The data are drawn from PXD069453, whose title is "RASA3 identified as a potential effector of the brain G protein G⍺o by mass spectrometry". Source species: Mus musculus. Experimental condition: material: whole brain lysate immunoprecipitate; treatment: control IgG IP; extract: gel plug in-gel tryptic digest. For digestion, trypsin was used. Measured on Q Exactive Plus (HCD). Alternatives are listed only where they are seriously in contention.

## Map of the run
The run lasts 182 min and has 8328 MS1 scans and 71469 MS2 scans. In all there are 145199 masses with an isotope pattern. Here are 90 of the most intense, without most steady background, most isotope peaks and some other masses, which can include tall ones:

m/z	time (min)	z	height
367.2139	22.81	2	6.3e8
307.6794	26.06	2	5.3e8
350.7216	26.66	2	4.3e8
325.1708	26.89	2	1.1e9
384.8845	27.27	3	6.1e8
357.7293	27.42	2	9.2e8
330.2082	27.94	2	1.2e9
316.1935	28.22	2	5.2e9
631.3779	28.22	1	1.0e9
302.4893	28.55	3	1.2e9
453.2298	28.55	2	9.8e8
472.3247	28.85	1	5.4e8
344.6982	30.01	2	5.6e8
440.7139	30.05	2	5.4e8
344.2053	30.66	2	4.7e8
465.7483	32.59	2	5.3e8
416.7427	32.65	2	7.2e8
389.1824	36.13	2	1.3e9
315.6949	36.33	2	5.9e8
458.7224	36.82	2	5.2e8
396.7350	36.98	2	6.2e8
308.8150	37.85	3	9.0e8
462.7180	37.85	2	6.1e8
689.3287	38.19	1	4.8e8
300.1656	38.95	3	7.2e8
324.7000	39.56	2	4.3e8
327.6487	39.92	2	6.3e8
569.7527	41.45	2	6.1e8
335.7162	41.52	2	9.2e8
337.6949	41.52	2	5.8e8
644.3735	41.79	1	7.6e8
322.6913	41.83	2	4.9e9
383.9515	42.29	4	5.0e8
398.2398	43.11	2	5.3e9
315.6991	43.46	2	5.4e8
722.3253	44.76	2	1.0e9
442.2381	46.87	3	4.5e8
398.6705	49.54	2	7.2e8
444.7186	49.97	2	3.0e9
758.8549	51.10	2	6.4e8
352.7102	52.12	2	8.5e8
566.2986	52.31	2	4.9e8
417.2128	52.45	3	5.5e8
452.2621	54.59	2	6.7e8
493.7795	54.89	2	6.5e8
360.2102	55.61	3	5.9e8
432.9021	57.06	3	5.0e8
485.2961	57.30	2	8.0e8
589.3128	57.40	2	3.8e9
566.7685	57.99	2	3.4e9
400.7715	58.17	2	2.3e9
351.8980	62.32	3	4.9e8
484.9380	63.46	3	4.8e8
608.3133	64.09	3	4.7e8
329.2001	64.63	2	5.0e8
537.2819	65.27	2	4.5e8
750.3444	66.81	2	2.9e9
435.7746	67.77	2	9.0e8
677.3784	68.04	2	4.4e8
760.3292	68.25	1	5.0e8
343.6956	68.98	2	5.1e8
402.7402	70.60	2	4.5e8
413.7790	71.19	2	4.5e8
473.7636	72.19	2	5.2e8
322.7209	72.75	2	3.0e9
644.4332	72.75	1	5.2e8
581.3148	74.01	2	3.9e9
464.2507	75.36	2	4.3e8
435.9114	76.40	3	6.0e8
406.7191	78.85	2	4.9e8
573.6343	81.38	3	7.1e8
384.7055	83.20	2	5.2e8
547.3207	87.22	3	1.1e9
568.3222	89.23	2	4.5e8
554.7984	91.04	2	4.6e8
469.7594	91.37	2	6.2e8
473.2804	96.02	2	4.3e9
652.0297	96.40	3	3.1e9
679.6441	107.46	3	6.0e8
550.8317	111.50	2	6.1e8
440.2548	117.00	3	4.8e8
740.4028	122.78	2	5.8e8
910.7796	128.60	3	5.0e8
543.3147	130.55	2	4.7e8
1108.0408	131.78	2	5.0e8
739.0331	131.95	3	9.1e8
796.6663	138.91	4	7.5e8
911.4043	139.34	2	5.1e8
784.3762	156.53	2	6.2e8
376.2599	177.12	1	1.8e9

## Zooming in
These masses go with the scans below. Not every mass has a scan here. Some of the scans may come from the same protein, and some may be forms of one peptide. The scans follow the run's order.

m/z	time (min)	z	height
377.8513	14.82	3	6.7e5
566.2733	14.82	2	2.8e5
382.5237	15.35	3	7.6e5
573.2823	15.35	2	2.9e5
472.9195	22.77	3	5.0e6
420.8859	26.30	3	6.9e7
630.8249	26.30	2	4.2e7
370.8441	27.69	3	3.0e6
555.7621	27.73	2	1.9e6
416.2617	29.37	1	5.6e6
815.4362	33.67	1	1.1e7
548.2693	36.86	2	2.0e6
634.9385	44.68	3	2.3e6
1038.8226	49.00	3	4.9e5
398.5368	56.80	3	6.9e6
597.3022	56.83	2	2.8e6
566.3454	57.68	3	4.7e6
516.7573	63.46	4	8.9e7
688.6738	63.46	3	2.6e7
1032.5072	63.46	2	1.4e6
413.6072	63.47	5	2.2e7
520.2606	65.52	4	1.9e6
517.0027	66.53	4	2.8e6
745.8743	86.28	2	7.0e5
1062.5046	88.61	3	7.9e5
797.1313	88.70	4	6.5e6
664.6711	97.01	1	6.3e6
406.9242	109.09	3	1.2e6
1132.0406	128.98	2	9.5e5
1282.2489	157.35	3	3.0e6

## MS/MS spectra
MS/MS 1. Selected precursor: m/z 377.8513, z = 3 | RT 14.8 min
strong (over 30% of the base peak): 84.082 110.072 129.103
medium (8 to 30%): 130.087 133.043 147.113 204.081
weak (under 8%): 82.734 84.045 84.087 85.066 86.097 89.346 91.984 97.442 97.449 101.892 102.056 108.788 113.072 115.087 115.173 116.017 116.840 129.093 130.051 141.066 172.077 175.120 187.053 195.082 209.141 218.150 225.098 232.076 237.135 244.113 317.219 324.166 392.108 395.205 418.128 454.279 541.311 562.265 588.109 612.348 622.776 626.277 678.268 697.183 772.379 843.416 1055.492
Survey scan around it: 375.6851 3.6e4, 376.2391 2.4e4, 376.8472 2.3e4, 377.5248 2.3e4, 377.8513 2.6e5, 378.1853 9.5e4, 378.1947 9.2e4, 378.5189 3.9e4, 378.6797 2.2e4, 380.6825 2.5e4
Sequence: KC(cam)AC(cam)ASHVAK (prob. 99%)
Assigned peaks: 147.113 (y1 +K) | 218.150 (y2 +A) | 317.219 (y3 +V) | 454.279 (y4 +H) | 541.311 (y5 +S) | 612.348 (y6 +A) | 772.379 (y7 +C(cam)) | 843.416 (y8 +A) | 678.268 (b6) | 129.103 (y1-H2O) | 130.087 (y1-NH3) | 172.077 (b3-NH3^2+) | 324.166 (internal SHV) | 392.108 (internal C(cam)AC(cam)) | 395.205 (internal ASHV) | 84.082 (Imm-K-NH3) | 110.072 (Imm-H) | 133.043 (Imm-C(cam))

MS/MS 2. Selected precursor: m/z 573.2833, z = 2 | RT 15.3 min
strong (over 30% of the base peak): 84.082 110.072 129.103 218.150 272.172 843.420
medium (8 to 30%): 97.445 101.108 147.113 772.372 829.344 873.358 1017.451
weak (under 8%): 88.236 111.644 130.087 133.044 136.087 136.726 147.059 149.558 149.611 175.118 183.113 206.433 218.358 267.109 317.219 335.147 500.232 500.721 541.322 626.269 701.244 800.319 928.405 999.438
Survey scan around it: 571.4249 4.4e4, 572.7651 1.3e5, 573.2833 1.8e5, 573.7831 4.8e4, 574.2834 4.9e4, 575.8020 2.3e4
Compared with scan 1, the neutral mass is about 14.02 Da heavier. Recurring here: scan 1's y1, y2, y3, y7 and y8.
Sequence: KC(pam)AC(cam)ASHVAK (prob. 90%)
Assigned peaks: 147.113 (y1 +K) | 218.150 (y2 +A) | 317.219 (y3 +V) | 772.372 (y7) | 843.420 (y8 +A) | 1017.451 (y9 +C(pam)) | 829.344 (b7) | 928.405 (b8 +V) | 999.438 (b9 +A) | 500.232 (b9^2+) | 129.103 (y1-H2O) | 130.087 (y1-NH3) | 500.721 (y9-NH3^2+) | 101.108 (a1) | 84.082 (Imm-K-NH3) | 110.072 (Imm-H) | 133.044 (Imm-C(cam))

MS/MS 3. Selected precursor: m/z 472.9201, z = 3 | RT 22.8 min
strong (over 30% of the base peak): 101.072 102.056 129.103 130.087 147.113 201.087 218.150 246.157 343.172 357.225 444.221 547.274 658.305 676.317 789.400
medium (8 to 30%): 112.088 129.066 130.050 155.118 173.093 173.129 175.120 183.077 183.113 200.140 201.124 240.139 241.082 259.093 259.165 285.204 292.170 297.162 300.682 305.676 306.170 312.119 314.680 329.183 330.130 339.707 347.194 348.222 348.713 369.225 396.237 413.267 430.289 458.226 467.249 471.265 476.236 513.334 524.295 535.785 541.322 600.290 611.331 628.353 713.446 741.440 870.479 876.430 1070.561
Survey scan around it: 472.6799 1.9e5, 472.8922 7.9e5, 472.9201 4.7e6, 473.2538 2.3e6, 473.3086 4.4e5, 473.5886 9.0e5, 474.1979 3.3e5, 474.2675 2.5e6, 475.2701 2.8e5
Sequence: RKQQSLEAEEAK (prob. 99%)
Assigned peaks: 147.113 (y1 +K) | 218.150 (y2 +A) | 347.194 (y3 +E) | 476.236 (y4 +E) | 547.274 (y5 +A) | 676.317 (y6 +E) | 789.400 (y7 +L) | 876.430 (y8 +S) | 285.204 (b2 +RK) | 413.267 (b3 +Q) | 541.322 (b4 +Q) | 628.353 (b5 +S) | 314.680 (b5^2+) | 741.440 (b6 +L) | 870.479 (b7 +E) | 471.265 (b8^2+ +A) | 1070.561 (b9 +E) | 535.785 (b9^2+) | 129.103 (y1-H2O) | 130.087 (y1-NH3) | 200.140 (y2-H2O) | 201.124 (y2-NH3) | 329.183 (y3-H2O) | 458.226 (y4-H2O) | 658.305 (y6-H2O) | 396.237 (b3-NH3) | 524.295 (b4-NH3) | 611.331 (b5-NH3) | 305.676 (b5-H2O^2+) | 306.170 (b5-NH3^2+) | 713.446 (a6) | 467.249 (parent-NH3^3+) | 173.093 (internal EA-CO) | 183.077 (internal EA-H2O) | 201.087 (internal EA) | 241.082 (internal EE-H2O) | 259.093 (internal EE) | 312.119 (internal EAE-H2O) | 330.130 (internal EAE) | 101.072 (Imm-Q) | 102.056 (Imm-E) | 112.088 (Imm-R-NH3)

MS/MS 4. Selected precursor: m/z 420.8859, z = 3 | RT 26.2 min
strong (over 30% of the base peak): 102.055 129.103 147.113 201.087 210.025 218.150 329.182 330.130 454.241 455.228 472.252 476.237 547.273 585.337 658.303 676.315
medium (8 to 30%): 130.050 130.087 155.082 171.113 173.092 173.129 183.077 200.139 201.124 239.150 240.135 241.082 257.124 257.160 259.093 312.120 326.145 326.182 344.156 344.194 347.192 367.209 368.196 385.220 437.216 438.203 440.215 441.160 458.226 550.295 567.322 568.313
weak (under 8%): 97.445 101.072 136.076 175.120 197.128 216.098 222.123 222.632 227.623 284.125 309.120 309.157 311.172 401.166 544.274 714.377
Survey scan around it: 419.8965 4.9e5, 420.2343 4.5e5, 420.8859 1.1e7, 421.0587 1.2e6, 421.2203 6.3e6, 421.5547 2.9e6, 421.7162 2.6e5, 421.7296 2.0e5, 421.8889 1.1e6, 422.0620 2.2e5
Compared with scan 3, this peptide measures about 156.10 Da lighter. Recurring here: scan 3's y1, y2, y3, y4, y5 and y6. Shifted by that mass: that scan's b3 to 257.160 (b2 here), b4 to 385.220 (b3 here), b5 to 472.252 (b4 here), b6 to 585.337 (b5 here), b7 to 714.377 (b6 here).
Sequence: KQQSLEAEEAK (prob. 99%)
Assigned peaks: 147.113 (y1 +K) | 218.150 (y2 +A) | 347.192 (y3 +E) | 476.237 (y4 +E) | 547.273 (y5 +A) | 676.315 (y6 +E) | 257.160 (b2 +KQ) | 385.220 (b3 +Q) | 472.252 (b4 +S) | 585.337 (b5 +L) | 714.377 (b6 +E) | 129.103 (y1-H2O) | 130.087 (y1-NH3) | 200.139 (y2-H2O) | 201.124 (y2-NH3) | 329.182 (y3-H2O) | 458.226 (y4-H2O) | 658.303 (y6-H2O) | 239.150 (b2-H2O) | 240.135 (b2-NH3) | 367.209 (b3-H2O) | 368.196 (b3-NH3) | 454.241 (b4-H2O) | 455.228 (b4-NH3) | 227.623 (b4-H2O^2+) | 567.322 (b5-H2O) | 568.313 (b5-NH3) | 173.092 (internal EA-CO) | 183.077 (internal EA-H2O) | 201.087 (internal EA) | 216.098 (internal QS) | 241.082 (internal EE-H2O) | 257.124 (internal QQ) | 259.093 (internal EE) | 312.120 (internal EAE-H2O) | 326.145 (internal QQS-H2O) | 330.130 (internal EAE) | 344.156 (internal QQS) | 401.166 (internal AEEA) | 101.072 (Imm-Q) | 102.055 (Imm-E)

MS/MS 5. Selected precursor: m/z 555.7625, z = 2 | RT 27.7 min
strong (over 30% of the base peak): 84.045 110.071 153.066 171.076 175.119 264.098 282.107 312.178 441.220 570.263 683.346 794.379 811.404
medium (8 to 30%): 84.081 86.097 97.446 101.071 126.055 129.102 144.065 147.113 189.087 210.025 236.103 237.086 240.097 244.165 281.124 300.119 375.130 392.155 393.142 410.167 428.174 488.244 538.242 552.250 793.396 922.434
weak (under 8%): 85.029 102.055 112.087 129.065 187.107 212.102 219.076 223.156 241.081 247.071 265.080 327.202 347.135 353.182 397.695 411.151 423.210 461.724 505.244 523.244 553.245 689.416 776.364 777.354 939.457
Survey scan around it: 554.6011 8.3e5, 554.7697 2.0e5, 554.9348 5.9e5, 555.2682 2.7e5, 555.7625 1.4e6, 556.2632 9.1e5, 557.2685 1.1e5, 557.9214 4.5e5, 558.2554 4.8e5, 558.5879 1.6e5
Sequence: (ac)-EQQIEEHR (prob. 85%)
Assigned peaks: 175.119 (y1 +R) | 312.178 (y2 +H) | 441.220 (y3 +E) | 570.263 (y4 +E) | 683.346 (y5 +I) | 811.404 (y6 +Q) | 939.457 (y7 +Q) | 300.119 (b2 +(ac)-EQ) | 428.174 (b3 +Q) | 423.210 (y3-H2O) | 552.250 (y4-H2O) | 793.396 (y6-H2O) | 794.379 (y6-NH3) | 397.695 (y6-NH3^2+) | 922.434 (y7-NH3) | 461.724 (y7-NH3^2+) | 282.107 (b2-H2O) | 410.167 (b3-H2O) | 411.151 (b3-NH3) | 144.065 (a1) | 84.045 (Imm-E-H2O) | 86.097 (Imm-L/I) | 101.071 (Imm-Q) | 102.055 (Imm-E) | 110.071 (Imm-H) | 112.087 (Imm-R-NH3)

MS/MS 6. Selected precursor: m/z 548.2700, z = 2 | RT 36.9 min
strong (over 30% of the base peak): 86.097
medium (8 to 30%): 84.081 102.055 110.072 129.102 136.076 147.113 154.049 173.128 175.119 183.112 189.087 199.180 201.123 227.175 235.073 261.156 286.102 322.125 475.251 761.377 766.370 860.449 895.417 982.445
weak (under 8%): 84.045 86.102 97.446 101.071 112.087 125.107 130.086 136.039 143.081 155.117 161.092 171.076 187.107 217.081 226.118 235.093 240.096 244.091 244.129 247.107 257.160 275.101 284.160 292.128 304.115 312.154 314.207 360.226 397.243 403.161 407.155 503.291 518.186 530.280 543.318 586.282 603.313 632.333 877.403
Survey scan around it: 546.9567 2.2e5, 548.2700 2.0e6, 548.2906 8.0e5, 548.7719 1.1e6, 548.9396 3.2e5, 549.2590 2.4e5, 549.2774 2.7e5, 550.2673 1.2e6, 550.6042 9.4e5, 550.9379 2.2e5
Sequence: LSEYQDVNK (prob. 99%)
Assigned peaks: 147.113 (y1 +K) | 261.156 (y2 +N) | 360.226 (y3 +V) | 475.251 (y4 +D) | 603.313 (y5 +Q) | 766.370 (y6 +Y) | 895.417 (y7 +E) | 982.445 (y8 +S) | 201.123 (b2 +LS) | 129.102 (y1-H2O) | 130.086 (y1-NH3) | 244.129 (y2-NH3) | 586.282 (y5-NH3) | 877.403 (y7-H2O) | 183.112 (b2-H2O) | 312.154 (b3-H2O) | 173.128 (a2) | 189.087 (internal SE-CO) | 217.081 (internal SE) | 244.091 (internal QD) | 292.128 (internal YQ) | 407.155 (internal YQD) | 84.045 (Imm-E-H2O) | 84.081 (Imm-K-NH3) | 86.097 (Imm-L/I) | 101.071 (Imm-Q) | 102.055 (Imm-E) | 136.076 (Imm-Y)

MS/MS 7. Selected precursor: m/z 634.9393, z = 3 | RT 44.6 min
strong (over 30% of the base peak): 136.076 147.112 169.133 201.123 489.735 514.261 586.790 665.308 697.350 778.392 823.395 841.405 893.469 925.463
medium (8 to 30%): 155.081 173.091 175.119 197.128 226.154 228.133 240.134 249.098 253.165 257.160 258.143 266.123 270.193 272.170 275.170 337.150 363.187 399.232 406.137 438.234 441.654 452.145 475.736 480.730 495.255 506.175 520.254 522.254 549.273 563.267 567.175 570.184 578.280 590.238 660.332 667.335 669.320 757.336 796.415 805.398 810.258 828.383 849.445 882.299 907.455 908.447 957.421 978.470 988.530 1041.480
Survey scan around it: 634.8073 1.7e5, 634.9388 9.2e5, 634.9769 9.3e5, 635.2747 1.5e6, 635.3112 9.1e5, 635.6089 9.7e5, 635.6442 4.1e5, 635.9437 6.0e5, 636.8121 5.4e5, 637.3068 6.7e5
Sequence: LREDENAEPVGTTYQK and an iron(III) ion in place of three protons (+52.911 Da), position not fixed by the fragments (prob. 90%)
Assigned peaks: 147.112 (y1 +K) | 275.170 (y2 +Q) | 438.234 (y3 +Y) | 697.350 (y6 +GTT) | 796.415 (y7 +V) | 893.469 (y8 +P) | 270.193 (b2 +LR) | 452.145 (b3 +E(fe)) | 567.175 (b4 +D) | 810.258 (b6 +EN) | 257.160 (y2-H2O) | 258.143 (y2-NH3) | 522.254 (y4-NH3) | 253.165 (b2-NH3) | 136.076 (Imm-Y)

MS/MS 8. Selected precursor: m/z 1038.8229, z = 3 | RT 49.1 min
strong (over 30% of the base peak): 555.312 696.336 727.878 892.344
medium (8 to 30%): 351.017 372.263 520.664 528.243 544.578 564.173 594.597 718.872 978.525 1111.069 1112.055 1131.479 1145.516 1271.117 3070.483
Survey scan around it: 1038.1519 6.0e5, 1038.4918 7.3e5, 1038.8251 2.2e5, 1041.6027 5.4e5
Sequence: VASASGGSC(cam)DAPAPAPFN(deam)HRPGSHLDSHRR as its M+2 isotope (prob. 60%)
Assigned peaks: 555.312 (y4) | 727.878 (y12^2+) | 1111.069 (y20^2+) | 892.344 (b10) | 1131.479 (b13 +APA) | 718.872 (y12-H2O^2+) | 528.243 (internal PAPFN(deam))

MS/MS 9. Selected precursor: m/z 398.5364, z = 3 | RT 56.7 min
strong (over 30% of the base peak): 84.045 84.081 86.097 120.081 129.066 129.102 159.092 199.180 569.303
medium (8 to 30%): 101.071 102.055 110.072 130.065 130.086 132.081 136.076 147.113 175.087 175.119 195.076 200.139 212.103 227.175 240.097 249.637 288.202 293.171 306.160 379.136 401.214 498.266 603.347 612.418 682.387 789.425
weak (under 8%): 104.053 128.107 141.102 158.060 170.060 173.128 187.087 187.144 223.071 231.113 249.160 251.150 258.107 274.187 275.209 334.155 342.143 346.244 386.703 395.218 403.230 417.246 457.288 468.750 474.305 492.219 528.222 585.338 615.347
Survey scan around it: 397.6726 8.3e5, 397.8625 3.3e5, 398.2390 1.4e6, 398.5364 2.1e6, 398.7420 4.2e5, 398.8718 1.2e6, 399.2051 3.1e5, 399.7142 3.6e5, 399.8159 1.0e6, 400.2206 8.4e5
Sequence: EQFWEQAKK (prob. 99%)
Assigned peaks: 147.113 (y1 +K) | 275.209 (y2 +K) | 346.244 (y3 +A) | 474.305 (y4 +Q) | 603.347 (y5 +E) | 789.425 (y6 +W) | 395.218 (y6^2+) | 468.750 (y7^2+ +F) | 258.107 (b2 +EQ) | 129.102 (y1-H2O) | 130.086 (y1-NH3) | 585.338 (y5-H2O) | 293.171 (y5-H2O^2+) | 386.703 (y6-NH3^2+) | 240.097 (b2-H2O) | 102.055 (a1) | 84.045 (Imm-E-H2O) | 84.081 (Imm-K-NH3) | 101.071 (Imm-Q) | 120.081 (Imm-F) | 159.092 (Imm-W)
Likely also present: IIAPPER/2 at m/z 398.24, with 175.119 (y1) | 227.175 (b2) | 401.214 (y3) | 498.266 (y4) | 569.303 (y5) | 682.387 (y6)

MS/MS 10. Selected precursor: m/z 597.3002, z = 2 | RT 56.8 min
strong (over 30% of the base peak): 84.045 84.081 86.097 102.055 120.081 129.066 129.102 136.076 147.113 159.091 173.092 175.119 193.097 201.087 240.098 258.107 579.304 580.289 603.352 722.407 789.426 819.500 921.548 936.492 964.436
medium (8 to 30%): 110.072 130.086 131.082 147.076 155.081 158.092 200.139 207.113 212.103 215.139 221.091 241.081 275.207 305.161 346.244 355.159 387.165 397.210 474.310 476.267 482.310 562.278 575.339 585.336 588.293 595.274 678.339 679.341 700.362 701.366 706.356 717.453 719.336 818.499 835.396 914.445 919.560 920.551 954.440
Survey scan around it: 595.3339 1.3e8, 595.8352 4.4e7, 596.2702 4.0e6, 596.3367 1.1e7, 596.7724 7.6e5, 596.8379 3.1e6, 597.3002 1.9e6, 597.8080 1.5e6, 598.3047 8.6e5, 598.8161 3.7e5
Same neutral mass as scan 9, in a different charge state and at about the same time. The peaks in common include that scan's b2, y1, y2, y3 and y6.
Sequence: EQFWEQAKK (prob. 99%)
Assigned peaks: 147.113 (y1 +K) | 275.207 (y2 +K) | 346.244 (y3 +A) | 789.426 (y6 +WEQ) | 936.492 (y7 +F) | 258.107 (b2 +EQ) | 129.102 (y1-H2O) | 130.086 (y1-NH3) | 585.336 (y5-H2O) | 240.098 (b2-H2O) | 241.081 (b2-NH3) | 387.165 (b3-H2O) | 102.055 (a1) | 588.293 (parent-H2O^2+) | 84.045 (Imm-E-H2O) | 84.081 (Imm-K-NH3) | 120.081 (Imm-F) | 159.091 (Imm-W)

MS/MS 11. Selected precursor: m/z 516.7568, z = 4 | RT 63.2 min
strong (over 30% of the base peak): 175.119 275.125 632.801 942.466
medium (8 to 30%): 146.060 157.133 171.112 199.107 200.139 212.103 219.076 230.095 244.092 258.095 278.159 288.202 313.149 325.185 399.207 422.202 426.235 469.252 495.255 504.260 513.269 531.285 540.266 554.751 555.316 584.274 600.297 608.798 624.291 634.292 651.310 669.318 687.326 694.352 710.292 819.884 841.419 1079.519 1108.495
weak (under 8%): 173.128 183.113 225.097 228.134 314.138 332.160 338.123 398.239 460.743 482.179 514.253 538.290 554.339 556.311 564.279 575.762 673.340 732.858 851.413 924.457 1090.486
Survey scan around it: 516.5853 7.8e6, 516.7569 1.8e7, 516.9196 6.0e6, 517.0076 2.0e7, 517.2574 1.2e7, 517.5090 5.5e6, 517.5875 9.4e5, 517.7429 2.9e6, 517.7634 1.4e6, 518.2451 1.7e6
Sequence: TPNLSSSLPC(cam)SHLDSHRR (prob. 98%)
Assigned peaks: 175.119 (y1 +R) | 555.316 (y4 +SHR) | 278.159 (y4^2+) | 460.743 (y7^2+ +HLD) | 504.260 (y8^2+ +S) | 584.274 (y9^2+ +C(cam)) | 632.801 (y10^2+ +P) | 422.202 (y10^3+) | 732.858 (y12^2+ +SL) | 819.884 (y14^2+ +SS) | 199.107 (b2 +TP) | 313.149 (b3 +N) | 426.235 (b4 +L) | 513.269 (b5 +S) | 600.297 (b6 +S) | 687.326 (b7 +S) | 538.290 (y4-NH3) | 575.762 (y9-NH3^2+) | 624.291 (y10-NH3^2+) | 924.457 (y16-H2O^2+) | 495.255 (b5-H2O) | 669.318 (b7-H2O) | 171.112 (a2) | 398.239 (a4) | 200.139 (internal NL-CO) | 212.103 (internal PN) | 225.097 (internal SH) | 228.134 (internal NL) | 325.185 (internal PNL) | 482.179 (internal PC(cam)SH) | 710.292 (internal PC(cam)SHLD)

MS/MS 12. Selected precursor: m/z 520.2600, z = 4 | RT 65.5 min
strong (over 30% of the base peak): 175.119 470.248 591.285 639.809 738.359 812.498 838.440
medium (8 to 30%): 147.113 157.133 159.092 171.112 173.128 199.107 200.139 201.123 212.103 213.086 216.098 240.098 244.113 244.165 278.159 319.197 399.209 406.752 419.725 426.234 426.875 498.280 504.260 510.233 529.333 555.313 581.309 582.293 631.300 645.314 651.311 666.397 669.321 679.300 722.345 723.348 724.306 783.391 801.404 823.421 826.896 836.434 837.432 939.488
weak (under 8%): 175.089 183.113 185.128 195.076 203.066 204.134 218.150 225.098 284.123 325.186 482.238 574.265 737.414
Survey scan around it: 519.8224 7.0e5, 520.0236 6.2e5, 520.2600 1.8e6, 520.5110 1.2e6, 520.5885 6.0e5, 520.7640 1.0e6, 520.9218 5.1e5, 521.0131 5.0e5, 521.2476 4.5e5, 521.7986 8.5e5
Sequence: TPNLSSSLPC(pam)SHLDSHRR (prob. 40%)
Assigned peaks: 175.119 (y1 +R) | 555.313 (y4 +SHR) | 278.159 (y4^2+) | 504.260 (y8^2+) | 591.285 (y9^2+ +C(pam)) | 639.809 (y10^2+ +P) | 426.875 (y10^3+) | 783.391 (y13^2+ +SSL) | 826.896 (y14^2+ +S) | 199.107 (b2 +TP) | 426.234 (b4 +NL) | 631.300 (y10-NH3^2+) | 582.293 (b6-H2O) | 669.321 (b7-H2O) | 171.112 (a2) | 325.186 (internal PNL) | 724.306 (internal PC(pam)SHLD)

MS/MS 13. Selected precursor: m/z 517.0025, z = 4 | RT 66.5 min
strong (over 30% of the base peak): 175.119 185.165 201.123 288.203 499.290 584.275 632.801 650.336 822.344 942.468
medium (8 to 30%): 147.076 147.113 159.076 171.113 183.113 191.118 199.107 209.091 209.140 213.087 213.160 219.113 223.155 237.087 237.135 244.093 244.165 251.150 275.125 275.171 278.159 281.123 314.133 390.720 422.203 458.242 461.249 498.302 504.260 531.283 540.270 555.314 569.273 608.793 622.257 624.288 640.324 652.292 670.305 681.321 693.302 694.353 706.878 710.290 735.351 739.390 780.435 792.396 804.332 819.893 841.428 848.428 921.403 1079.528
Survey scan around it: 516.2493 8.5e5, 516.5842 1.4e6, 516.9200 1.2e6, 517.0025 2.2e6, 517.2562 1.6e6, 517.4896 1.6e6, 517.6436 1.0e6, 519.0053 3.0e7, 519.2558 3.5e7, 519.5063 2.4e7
Relative to scan 11, this peptide measures about 0.98 Da heavier. The peaks in common include scan 11's y1, y4, y4^2+, y8^2+, y9^2+, y10^2+, y10^3+ and y14^2+. Moved by the same mass: scan 11's b3 to 314.133.
Sequence: TPN(deam)LSSSLPC(cam)SHLDSHRR (prob. 90%)
Assigned peaks: 175.119 (y1 +R) | 555.314 (y4 +SHR) | 278.159 (y4^2+) | 504.260 (y8^2+) | 584.275 (y9^2+ +C(cam)) | 632.801 (y10^2+ +P) | 422.203 (y10^3+) | 819.893 (y14^2+) | 199.107 (b2 +TP) | 314.133 (b3 +N(deam)) | 624.288 (y10-NH3^2+) | 670.305 (b7-H2O) | 171.113 (a2) | 710.290 (internal PC(cam)SHLD)

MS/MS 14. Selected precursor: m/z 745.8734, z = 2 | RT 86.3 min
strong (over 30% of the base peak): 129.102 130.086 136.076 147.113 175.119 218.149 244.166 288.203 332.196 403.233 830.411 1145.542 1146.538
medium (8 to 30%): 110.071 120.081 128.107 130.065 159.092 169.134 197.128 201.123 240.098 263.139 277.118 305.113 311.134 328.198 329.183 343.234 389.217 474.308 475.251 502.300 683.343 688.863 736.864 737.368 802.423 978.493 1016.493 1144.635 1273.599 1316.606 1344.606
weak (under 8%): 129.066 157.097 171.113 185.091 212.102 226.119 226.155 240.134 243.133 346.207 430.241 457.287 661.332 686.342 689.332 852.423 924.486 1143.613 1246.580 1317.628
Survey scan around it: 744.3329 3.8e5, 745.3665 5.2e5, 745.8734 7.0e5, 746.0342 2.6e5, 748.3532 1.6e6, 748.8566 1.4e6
Sequence: no peptide assigned

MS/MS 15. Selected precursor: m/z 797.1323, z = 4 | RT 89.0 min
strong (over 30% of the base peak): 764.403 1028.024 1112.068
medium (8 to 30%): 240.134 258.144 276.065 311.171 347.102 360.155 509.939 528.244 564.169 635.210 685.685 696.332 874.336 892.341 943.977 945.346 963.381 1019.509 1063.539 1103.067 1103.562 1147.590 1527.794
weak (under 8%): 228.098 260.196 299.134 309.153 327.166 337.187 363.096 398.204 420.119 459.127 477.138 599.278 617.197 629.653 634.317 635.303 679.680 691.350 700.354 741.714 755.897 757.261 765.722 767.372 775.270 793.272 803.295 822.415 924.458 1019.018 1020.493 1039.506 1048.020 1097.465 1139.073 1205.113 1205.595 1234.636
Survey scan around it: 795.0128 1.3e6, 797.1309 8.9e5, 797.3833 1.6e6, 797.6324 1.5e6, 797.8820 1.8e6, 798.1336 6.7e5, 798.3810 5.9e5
Sequence: VASASGGSC(cam)DAPAPAPFN(deam)HRPGRPYC(cam)PFIK (prob. 90%)
Assigned peaks: 260.196 (y2 +IK) | 924.458 (y7) | 1234.636 (y10 +PGR) | 1527.794 (y12 +HR) | 764.403 (y12^2+) | 509.939 (y12^3+) | 943.977 (y15^2+ +PFN(deam)) | 629.653 (y15^3+) | 1028.024 (y17^2+ +PA) | 685.685 (y17^3+) | 1063.539 (y18^2+ +A) | 1112.068 (y19^2+ +P) | 741.714 (y19^3+) | 1147.590 (y20^2+ +A) | 258.144 (b3 +VAS) | 892.341 (b10) | 963.381 (b11 +A) | 755.897 (y12-NH3^2+) | 1019.509 (y17-NH3^2+) | 1103.562 (y19-NH3^2+) | 1139.073 (y20-NH3^2+) | 240.134 (b3-H2O) | 311.171 (b4-H2O) | 398.204 (b5-H2O) | 599.278 (b8-H2O) | 874.336 (b10-H2O) | 276.065 (internal C(cam)D) | 337.187 (internal APAP) | 347.102 (internal C(cam)DA) | 360.155 (internal PFN(deam)) | 363.096 (internal SC(cam)D) | 420.119 (internal GSC(cam)D) | 528.244 (internal PAPFN(deam))

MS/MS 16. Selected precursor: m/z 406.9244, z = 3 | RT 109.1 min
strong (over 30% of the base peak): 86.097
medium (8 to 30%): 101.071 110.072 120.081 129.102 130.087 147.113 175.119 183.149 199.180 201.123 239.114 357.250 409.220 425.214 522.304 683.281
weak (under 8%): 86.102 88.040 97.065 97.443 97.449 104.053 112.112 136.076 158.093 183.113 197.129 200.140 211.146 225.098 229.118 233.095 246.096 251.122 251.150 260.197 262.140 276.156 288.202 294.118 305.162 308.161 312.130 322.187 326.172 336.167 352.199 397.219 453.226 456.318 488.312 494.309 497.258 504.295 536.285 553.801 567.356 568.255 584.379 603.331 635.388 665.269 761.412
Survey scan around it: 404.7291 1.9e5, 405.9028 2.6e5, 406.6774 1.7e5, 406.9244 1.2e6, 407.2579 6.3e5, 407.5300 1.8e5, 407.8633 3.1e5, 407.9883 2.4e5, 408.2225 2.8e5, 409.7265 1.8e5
Sequence: THLGLIQVPLK (prob. 99%)
Assigned peaks: 147.113 (y1 +K) | 260.197 (y2 +L) | 357.250 (y3 +P) | 456.318 (y4 +V) | 584.379 (y5 +Q) | 239.114 (b2 +TH) | 352.199 (b3 +L) | 409.220 (b4 +G) | 522.304 (b5 +L) | 635.388 (b6 +I) | 129.102 (y1-H2O) | 130.087 (y1-NH3) | 567.356 (y5-NH3) | 504.295 (b5-H2O) | 494.309 (a5) | 183.149 (internal PL-CO) | 197.129 (internal VP) | 211.146 (internal PL) | 251.150 (internal HL) | 86.097 (Imm-L/I) | 101.071 (Imm-Q) | 110.072 (Imm-H)

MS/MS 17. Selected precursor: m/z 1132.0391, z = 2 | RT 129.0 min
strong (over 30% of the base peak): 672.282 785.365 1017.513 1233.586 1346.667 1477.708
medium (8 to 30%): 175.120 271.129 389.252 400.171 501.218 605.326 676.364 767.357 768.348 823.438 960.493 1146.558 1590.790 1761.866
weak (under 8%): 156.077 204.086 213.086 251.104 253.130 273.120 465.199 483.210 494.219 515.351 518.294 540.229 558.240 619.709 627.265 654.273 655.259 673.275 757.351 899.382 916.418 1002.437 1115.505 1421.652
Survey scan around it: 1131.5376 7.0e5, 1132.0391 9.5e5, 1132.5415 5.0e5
Sequence: unassigned

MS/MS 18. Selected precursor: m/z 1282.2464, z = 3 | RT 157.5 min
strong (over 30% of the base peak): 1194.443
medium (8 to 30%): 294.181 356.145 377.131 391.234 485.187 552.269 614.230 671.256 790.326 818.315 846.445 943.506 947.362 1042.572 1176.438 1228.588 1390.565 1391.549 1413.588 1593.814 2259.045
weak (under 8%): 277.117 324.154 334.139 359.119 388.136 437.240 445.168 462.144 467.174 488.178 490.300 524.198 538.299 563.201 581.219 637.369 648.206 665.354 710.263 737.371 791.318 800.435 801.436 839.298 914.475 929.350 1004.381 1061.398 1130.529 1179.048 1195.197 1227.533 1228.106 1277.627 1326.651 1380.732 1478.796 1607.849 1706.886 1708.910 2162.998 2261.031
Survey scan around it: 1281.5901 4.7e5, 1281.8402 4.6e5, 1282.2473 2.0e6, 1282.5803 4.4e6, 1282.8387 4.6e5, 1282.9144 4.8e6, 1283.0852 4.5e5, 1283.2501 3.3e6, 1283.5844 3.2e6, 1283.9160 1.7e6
Sequence: VPPPVFYNKPPEIDITC(cam)WDADPVPEEEEGFEGGD (prob. 99%)
Assigned peaks: 377.131 (y4) | 524.198 (y5 +F) | 581.219 (y6 +G) | 710.263 (y7 +E) | 839.298 (y8 +E) | 1194.443 (y11 +PEE) | 1390.565 (y13 +PV) | 294.181 (b3 +VPP) | 391.234 (b4 +P) | 490.300 (b5 +V) | 637.369 (b6 +F) | 800.435 (b7 +Y) | 914.475 (b8 +N) | 1042.572 (b9 +K) | 1478.796 (b13) | 1593.814 (b14 +D) | 359.119 (y4-H2O) | 1176.438 (y11-H2O) | 277.117 (internal FE) | 324.154 (internal PPE) | 334.139 (internal EGF) | 356.145 (internal PEE) | 388.136 (internal EEE) | 437.240 (internal PPEI) | 462.144 (internal C(cam)WD) | 485.187 (internal PEEE) | 488.178 (internal WDAD) | 538.299 (internal PPPVF) | 552.269 (internal PPEID) | 614.230 (internal PEEEE) | 665.354 (internal PPEIDI) | 671.256 (internal PEEEEG) | 801.436 (b7 13C)

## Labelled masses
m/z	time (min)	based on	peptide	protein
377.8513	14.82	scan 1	KC(cam)AC(cam)ASHVAK	Dbn1
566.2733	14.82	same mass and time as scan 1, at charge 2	KC(cam)AC(cam)ASHVAK	Dbn1
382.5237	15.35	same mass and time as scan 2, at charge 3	KC(pam)AC(cam)ASHVAK	Dbn1
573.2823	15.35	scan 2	KC(pam)AC(cam)ASHVAK	Dbn1
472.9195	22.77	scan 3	RKQQSLEAEEAK	Dbn1
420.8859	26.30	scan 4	KQQSLEAEEAK	Dbn1
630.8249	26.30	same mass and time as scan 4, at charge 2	KQQSLEAEEAK	Dbn1
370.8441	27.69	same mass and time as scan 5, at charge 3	(ac)-EQQIEEHR	Dbn1
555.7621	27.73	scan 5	(ac)-EQQIEEHR	Dbn1
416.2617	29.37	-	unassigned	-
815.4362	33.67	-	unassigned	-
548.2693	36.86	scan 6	LSEYQDVNK	Arhgap44
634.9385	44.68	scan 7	LREDENAEPVGTTYQK, carrying an iron(III) ion in place of three protons (+52.911 Da) at an undetermined site	Dbn1
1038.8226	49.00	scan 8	VASASGGSC(cam)DAPAPAPFN(deam)HRPGSHLDSHRR as its M+2 isotope (uncertain)	a variant or close relative of Dbn1, if the peptide is right
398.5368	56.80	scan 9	EQFWEQAKK	Dbn1
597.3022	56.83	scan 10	EQFWEQAKK	Dbn1
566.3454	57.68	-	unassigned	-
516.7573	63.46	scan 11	TPNLSSSLPC(cam)SHLDSHRR	Dbn1
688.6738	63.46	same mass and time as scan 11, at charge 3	TPNLSSSLPC(cam)SHLDSHRR	Dbn1
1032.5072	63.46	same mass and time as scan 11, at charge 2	TPNLSSSLPC(cam)SHLDSHRR	Dbn1
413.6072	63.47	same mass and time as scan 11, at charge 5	TPNLSSSLPC(cam)SHLDSHRR	Dbn1
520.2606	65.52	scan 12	TPNLSSSLPC(pam)SHLDSHRR (only a guess)	Dbn1, if the peptide is right
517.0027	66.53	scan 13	TPN(deam)LSSSLPC(cam)SHLDSHRR	Dbn1
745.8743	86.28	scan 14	unassigned	-
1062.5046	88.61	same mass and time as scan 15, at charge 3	VASASGGSC(cam)DAPAPAPFN(deam)HRPGRPYC(cam)PFIK	Dbn1
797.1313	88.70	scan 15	VASASGGSC(cam)DAPAPAPFN(deam)HRPGRPYC(cam)PFIK	Dbn1
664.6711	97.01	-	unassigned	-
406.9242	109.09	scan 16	THLGLIQVPLK	Tbc1d19
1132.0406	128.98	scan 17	unassigned	-
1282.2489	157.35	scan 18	VPPPVFYNKPPEIDITC(cam)WDADPVPEEEEGFEGGD	Dbn1

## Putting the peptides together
- Scans 1, 2, 3, 4, 5, 7, 9, 10, 11, 13, 15 and 18: 9 peptides of Drebrin (Dbn1, Q9QXS6). These scans cover residues 95-104, 150-165, 178-186, 229-248, 300-329, 358-375 and 673-706 of its 706 residues. Scans 8 and 12 may belong here too.